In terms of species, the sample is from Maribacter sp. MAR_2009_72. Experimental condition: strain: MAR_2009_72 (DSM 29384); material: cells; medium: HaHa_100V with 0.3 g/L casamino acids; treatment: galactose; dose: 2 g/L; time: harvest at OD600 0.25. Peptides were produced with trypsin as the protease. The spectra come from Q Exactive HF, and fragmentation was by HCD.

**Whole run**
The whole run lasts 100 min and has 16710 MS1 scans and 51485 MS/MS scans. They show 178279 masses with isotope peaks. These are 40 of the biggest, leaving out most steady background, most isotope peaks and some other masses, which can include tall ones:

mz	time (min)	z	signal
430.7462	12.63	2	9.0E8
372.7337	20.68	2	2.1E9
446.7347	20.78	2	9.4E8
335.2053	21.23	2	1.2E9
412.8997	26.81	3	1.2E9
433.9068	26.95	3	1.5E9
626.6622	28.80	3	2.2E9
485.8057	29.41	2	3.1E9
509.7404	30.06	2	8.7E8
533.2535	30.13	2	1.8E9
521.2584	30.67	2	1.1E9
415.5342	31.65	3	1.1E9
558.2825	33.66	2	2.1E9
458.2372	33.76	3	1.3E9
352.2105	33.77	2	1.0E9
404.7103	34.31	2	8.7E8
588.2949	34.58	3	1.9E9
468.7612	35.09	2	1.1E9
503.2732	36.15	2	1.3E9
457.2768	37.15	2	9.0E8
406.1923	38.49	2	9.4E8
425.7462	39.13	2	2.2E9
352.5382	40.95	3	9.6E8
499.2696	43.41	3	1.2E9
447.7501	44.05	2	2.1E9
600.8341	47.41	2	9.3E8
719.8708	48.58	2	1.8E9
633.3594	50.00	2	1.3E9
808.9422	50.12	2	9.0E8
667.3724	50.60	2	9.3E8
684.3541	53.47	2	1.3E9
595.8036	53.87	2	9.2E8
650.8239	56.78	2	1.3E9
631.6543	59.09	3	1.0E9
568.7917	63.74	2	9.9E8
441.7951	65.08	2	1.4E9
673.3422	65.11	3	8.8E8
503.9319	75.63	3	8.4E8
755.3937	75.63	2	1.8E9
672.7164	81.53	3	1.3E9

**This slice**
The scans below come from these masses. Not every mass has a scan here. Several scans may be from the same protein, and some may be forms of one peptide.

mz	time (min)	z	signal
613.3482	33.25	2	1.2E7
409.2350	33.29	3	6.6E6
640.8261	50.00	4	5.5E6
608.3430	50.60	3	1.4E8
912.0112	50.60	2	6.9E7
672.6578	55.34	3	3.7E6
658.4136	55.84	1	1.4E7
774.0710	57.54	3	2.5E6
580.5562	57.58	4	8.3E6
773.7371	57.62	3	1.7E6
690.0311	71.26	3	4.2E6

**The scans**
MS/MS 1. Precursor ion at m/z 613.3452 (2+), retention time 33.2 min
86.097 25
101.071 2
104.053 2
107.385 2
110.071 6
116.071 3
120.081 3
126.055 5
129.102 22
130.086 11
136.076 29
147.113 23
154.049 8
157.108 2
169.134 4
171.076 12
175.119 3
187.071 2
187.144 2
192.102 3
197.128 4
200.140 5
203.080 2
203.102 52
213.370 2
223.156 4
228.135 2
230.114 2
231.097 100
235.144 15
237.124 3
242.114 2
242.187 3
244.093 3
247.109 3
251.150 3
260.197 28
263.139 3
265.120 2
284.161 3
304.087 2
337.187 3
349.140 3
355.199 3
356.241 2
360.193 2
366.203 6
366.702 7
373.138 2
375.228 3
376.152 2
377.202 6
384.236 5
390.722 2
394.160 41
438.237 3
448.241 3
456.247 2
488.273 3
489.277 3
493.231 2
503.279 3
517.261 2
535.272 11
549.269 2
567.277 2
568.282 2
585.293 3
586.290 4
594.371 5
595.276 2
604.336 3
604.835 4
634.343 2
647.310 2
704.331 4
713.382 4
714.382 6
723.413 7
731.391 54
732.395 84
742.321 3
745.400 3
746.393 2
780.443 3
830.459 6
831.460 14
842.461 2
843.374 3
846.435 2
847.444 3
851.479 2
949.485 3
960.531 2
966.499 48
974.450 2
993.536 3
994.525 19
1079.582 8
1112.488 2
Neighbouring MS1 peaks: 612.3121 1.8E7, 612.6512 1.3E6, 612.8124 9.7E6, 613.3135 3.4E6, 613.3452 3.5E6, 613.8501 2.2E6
What each peak is: 86.097: imm L/I; 129.102: y1-H2O; 130.086: y1-NH3; 147.113: y1; 242.187: y2-H2O; 244.093: int. GAD; 260.197: y2; 356.241: a3; 373.138: int. EGAD; 375.228: y3; 384.236: b3; 390.722: b7(2+); 503.279: y5; 594.371: b5; 604.336: p-H2O(2+); 604.835: p-NH3(2+); 723.413: b6; 745.400: y7; 780.443: b7; 842.461: y8; 851.479: b8; 949.485: b9-NH3; 966.499: b9; 1079.582: b10
Top hit: RNLPIEGADLK
Match probability: 90%

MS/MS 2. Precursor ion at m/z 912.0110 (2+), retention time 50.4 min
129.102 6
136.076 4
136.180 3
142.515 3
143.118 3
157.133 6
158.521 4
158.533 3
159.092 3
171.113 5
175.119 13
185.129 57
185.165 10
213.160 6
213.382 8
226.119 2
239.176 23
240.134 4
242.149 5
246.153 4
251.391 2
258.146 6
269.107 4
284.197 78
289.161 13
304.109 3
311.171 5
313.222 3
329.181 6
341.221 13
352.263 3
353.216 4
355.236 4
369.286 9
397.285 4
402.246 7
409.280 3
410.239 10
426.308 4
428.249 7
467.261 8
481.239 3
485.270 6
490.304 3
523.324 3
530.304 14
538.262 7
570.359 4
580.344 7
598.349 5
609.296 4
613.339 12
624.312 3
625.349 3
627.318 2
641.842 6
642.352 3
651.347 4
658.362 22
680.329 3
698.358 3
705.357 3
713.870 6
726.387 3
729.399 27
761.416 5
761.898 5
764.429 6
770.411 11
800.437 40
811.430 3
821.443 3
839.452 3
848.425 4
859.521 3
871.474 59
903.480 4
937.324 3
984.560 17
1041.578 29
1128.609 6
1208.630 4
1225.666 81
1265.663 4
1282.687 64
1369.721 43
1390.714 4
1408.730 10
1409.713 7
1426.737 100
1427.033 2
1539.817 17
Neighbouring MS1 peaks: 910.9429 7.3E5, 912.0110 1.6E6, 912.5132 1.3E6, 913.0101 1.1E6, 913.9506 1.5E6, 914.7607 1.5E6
What each peak is: 143.118: int. AV-CO; 157.133: a2; 171.113: int. AV; 175.119: y1; 185.129: b2; 185.165: int. VI-CO; 213.160: int. VI; 240.134: int. IGS-H2O; 242.149: int. QL; 258.146: int. IGS; 284.197: b3; 289.161: y2; 329.181: int. SGLA; 369.286: a4; 397.285: b4; 402.246: y3; 523.324: b6-H2O; 530.304: y4; 570.359: a7; 580.344: b7-H2O; 598.349: b7; 613.339: y12(2+); 641.842: y13(2+); 658.362: y5; 705.357: y15-NH3(2+); 713.870: y15(2+); 729.399: y6; 761.416: y16-H2O(2+); 761.898: y16-NH3(2+); 764.429: b9-H2O; 770.411: y16(2+); 800.437: y7; 811.430: y17-NH3(2+); 821.443: b10-H2O; 839.452: b10; 871.474: y8; 984.560: y9; 1041.578: y10; 1128.609: y11; 1208.630: y12-NH3; 1225.666: y12; 1265.663: y13-NH3; 1282.687: y13; 1369.721: y14; 1408.730: y15-H2O; 1409.713: y15-NH3; 1426.737: y15; 1539.817: y16
Top hit: IAVIGSGPSGLAAAQQLNR
Match probability: 99%

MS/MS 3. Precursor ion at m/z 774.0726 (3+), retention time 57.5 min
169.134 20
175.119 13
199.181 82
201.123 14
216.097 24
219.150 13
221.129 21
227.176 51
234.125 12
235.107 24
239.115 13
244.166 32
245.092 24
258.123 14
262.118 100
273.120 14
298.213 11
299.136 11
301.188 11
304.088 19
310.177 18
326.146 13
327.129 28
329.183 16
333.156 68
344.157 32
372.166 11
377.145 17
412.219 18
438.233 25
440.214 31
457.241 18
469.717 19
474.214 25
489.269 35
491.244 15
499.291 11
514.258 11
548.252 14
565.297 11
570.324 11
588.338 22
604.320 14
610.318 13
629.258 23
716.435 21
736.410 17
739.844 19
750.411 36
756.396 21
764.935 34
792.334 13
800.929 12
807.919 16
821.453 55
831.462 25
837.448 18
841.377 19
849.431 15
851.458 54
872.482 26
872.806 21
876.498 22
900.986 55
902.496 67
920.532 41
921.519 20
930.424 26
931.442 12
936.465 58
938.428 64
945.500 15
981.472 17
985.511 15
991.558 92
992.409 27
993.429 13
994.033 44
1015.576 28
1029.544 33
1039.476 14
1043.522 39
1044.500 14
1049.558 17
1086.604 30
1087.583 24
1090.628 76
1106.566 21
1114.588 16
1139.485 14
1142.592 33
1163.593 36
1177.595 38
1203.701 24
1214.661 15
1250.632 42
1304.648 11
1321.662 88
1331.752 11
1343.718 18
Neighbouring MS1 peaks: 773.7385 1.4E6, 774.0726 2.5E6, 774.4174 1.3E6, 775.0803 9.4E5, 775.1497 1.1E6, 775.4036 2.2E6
What each peak is: 234.125: a2; 245.092: b2-NH3; 262.118: b2; 333.156: b3; 372.166: int. NAW; 457.241: int. KEQA; 489.269: y5; 499.291: y10-H2O(2+); 570.324: y6-H2O; 588.338: y6; 716.435: y7; 736.410: y14(2+); 800.929: y15(2+); 831.462: y8; 851.458: y16(2+); 900.986: y17(2+); 902.496: y9; 985.511: y18-NH3(2+); 994.033: y18(2+); 1015.576: y10; 1029.544: b19(2+); 1086.604: y11; 1214.661: y12; 1304.648: b11; 1343.718: y13
Top hit: FNAWVTEKEQAIADKVGGLDK as its M+1 isotope
Match probability: 99%

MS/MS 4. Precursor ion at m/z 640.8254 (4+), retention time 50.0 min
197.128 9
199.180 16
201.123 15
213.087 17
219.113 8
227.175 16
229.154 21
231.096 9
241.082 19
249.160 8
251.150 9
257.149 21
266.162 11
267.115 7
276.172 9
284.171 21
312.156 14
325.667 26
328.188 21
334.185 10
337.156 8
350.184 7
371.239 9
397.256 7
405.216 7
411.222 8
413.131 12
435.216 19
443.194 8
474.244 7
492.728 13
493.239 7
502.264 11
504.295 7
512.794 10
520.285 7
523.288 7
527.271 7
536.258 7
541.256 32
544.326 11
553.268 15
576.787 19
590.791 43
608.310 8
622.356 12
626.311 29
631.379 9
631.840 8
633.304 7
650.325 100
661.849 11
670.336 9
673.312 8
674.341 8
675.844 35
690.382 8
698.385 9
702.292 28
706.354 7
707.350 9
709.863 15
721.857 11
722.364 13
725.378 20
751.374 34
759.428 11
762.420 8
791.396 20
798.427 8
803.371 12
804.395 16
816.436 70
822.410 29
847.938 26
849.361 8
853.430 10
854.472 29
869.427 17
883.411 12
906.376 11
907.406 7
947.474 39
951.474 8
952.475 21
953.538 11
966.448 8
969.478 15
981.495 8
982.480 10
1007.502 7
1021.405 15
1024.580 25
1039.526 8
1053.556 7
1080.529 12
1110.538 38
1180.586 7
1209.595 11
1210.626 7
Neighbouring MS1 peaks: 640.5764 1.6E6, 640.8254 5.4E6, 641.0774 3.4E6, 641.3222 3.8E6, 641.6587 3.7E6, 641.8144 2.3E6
What each peak is: 266.162: y2-H2O; 284.171: y2; 312.156: int. PDV; 328.188: y5-NH3(2+); 334.185: int. PVH; 397.256: y3; 411.222: int. PDVV; 474.244: y8(2+); 504.295: b5; 520.285: int. PVHVS; 544.326: y4; 626.311: b12(2+); 675.844: b13(2+); 690.382: b7; 725.378: b14(2+); 759.428: y6; 798.427: y7-H2O; 816.436: y7; 947.474: y8; 1039.526: b10; 1110.538: y9; 1209.595: y10
Top hit: VAPVHVSPHDPDVVYMGSQFLHK as its M+1 isotope
Match probability: 99%

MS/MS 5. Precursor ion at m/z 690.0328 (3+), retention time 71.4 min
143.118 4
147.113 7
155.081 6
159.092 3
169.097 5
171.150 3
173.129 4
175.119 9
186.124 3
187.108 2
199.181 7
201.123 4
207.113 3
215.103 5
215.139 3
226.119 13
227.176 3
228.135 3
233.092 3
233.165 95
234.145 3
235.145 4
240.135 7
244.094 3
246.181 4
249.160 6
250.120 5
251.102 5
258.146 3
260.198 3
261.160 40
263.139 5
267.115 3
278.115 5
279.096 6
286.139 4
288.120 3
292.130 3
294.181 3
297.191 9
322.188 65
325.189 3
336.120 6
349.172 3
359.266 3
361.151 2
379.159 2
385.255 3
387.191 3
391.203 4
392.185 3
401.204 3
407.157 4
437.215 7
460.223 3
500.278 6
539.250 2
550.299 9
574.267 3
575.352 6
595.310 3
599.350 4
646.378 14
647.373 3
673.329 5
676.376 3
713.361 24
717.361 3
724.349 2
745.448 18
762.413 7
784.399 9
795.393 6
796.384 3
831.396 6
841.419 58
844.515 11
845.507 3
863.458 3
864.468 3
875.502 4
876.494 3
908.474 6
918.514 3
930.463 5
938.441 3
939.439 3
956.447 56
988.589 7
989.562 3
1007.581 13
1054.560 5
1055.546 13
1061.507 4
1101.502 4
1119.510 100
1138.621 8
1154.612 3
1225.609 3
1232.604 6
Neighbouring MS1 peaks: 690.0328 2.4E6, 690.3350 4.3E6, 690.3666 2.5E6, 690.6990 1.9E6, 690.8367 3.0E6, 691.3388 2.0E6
What each peak is: 147.113: y1; 169.097: b3-H2O(2+); 240.135: b2-H2O; 246.181: y2; 258.146: b2; 359.266: y3; 646.378: y6; 676.376: y12(2+); 717.361: b6; 745.448: y7; 831.396: b7; 844.515: y8; 930.463: b8; 989.562: y9-H2O; 1007.581: y9; 1061.507: b9; 1138.621: y10
Top hit: EKPAYQNVMYVVASEIVK
Match probability: 90%
Probably mixed in: FLYDGAYLDFR, charge 2, m/z 690.34; its peaks: 175.119: y1; 261.160: b2; 322.188: y2; 437.215: y3; 539.250: b4; 550.299: y4; 713.361: y5; 784.399: y6; 841.419: y7; 956.447: y8; 1119.510: y9; 1232.604: y10

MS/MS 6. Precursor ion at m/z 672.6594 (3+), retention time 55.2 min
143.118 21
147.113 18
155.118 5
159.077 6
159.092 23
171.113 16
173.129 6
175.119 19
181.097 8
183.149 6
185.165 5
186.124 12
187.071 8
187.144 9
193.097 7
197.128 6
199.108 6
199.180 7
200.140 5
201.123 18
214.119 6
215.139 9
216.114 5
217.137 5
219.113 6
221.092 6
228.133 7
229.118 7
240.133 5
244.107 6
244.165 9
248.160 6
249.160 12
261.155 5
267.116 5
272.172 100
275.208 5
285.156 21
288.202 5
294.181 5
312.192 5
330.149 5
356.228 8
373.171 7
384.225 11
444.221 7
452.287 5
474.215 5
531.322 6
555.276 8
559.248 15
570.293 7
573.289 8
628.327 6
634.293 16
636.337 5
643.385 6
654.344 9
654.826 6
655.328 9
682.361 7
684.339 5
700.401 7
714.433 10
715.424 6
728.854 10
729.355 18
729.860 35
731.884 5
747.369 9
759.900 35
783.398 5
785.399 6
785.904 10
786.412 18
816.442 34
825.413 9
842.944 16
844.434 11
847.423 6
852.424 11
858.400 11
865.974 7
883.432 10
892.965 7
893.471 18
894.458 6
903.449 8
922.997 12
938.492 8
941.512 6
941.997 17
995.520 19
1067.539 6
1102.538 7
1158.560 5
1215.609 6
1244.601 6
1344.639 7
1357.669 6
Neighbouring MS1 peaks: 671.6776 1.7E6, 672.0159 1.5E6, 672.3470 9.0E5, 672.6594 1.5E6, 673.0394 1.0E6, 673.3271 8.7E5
What each peak is: 175.119: y1; 201.123: a2; 228.133: int. GIG; 229.118: b2; 272.172: y2; 444.221: y4; 559.248: y5; 729.355: b14(2+); 825.413: b8; 858.400: y8; 938.492: b9; 995.520: b10; 1158.560: b11; 1215.609: b12; 1344.639: b13
Top hit: DLLTHTSGIGYGEIDGDPR
Match probability: 99%

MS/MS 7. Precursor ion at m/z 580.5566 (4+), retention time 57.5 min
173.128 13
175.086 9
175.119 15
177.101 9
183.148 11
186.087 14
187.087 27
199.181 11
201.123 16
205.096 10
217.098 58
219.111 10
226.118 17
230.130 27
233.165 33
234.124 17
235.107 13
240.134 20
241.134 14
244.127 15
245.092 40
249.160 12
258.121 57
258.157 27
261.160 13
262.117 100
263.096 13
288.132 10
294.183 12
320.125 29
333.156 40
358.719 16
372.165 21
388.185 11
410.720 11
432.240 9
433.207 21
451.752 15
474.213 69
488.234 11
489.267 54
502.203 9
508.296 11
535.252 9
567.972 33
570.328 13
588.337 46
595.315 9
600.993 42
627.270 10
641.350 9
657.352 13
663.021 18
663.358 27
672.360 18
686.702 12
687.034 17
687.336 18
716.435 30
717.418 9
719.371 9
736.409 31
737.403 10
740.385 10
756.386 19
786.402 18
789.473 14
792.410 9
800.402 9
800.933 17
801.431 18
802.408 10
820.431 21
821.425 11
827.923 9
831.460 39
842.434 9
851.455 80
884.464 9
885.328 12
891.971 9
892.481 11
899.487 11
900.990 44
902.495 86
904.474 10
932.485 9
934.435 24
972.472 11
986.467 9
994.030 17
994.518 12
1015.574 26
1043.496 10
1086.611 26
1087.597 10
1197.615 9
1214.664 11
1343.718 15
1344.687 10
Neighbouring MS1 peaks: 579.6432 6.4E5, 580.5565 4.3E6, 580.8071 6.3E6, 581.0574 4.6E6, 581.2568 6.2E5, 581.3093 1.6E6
What each peak is: 173.128: int. VT-CO; 186.087: int. NA; 201.123: int. VT; 234.124: a2; 244.127: y2-H2O; 245.092: b2-NH3; 262.117: b2; 333.156: b3; 358.719: y7(2+); 372.165: int. NAW; 432.240: y4; 451.752: y9(2+); 488.234: int. TEKE; 489.267: y5; 502.203: b4-NH3; 508.296: y10(2+); 567.972: y16(3+); 570.328: y6-H2O; 588.337: y6; 600.993: y17(3+); 663.021: y18(3+); 663.358: y13-H2O(2+); 672.360: y13(2+); 686.702: b19(3+); 687.034: b19(3+) M+1; 716.435: y7; 736.409: y14(2+); 792.410: y15-NH3(2+); 800.933: y15(2+); 801.431: y15(2+) M+1; 831.460: y8; 851.455: y16(2+); 892.481: y17-NH3(2+); 900.990: y17(2+); 902.495: y9; 994.030: y18(2+); 1015.574: y10; 1086.611: y11; 1214.664: y12; 1343.718: y13
Top hit: FNAWVTEKEQAIADKVGGLDK
Match probability: 99%

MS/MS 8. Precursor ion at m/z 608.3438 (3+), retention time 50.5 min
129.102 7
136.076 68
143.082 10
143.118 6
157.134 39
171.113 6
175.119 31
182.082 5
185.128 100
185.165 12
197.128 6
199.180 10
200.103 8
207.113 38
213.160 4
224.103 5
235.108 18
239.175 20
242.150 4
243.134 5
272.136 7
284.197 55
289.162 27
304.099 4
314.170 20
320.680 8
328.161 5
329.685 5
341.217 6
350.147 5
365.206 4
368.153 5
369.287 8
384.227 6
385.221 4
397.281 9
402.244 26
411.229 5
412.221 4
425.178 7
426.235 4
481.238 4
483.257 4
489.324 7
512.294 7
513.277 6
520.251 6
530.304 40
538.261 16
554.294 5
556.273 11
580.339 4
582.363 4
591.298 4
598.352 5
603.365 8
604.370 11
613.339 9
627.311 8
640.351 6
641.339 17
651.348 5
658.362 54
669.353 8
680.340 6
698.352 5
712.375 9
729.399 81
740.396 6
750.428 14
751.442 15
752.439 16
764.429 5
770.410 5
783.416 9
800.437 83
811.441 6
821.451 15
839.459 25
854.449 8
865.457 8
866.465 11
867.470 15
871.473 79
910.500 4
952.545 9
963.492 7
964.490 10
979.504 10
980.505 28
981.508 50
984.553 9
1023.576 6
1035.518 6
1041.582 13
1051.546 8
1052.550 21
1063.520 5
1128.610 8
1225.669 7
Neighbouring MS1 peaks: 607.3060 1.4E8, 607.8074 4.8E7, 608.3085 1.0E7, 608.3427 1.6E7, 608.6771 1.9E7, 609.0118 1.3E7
Same neutral mass as scan 2, in a different charge state and at about the same time. The peaks in common include scan 2's y7, y8, y9, y10, y11, y12, y12(2+) and y16(2+).
What each peak is: 143.082: int. AA; 143.118: int. AV-CO; 157.134: a2; 171.113: int. AV; 175.119: y1; 185.128: b2; 185.165: int. VI-CO; 200.103: int. AQ; 213.160: int. VI; 242.150: int. QL; 272.136: y2-NH3; 284.197: b3; 289.162: y2; 328.161: int. AQQ; 329.685: y5(2+); 341.217: int. AVIG; 365.206: y6(2+); 369.287: a4; 385.221: y3-NH3; 397.281: b4; 402.244: y3; 426.235: int. PSGLA; 512.294: y4-H2O; 513.277: y4-NH3; 530.304: y4; 580.339: b7-H2O; 598.352: b7; 613.339: y12(2+); 641.339: y5-NH3; 658.362: y5; 712.375: y6-NH3; 729.399: y6; 764.429: b9-H2O; 770.410: y16(2+); 783.416: y7-NH3; 800.437: y7; 811.441: y17-NH3(2+); 821.451: b10-H2O; 839.459: b10; 854.449: y8-NH3; 871.473: y8; 952.545: b11; 984.553: y9; 1023.576: b12; 1041.582: y10; 1128.610: y11; 1225.669: y12
Top hit: IAVIGSGPSGLAAAQQLNR
Match probability: 99%

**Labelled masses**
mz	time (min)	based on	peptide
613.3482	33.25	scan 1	RNLPIEGADLK
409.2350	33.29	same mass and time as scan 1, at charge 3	RNLPIEGADLK
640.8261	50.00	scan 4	VAPVHVSPHDPDVVYMGSQFLHK as its M+1 isotope
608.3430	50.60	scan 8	IAVIGSGPSGLAAAQQLNR
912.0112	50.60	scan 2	IAVIGSGPSGLAAAQQLNR
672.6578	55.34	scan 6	DLLTHTSGIGYGEIDGDPR
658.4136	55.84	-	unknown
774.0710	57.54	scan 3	FNAWVTEKEQAIADKVGGLDK as its M+1 isotope
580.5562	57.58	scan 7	FNAWVTEKEQAIADKVGGLDK
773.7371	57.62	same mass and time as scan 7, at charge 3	FNAWVTEKEQAIADKVGGLDK
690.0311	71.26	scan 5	EKPAYQNVMYVVASEIVK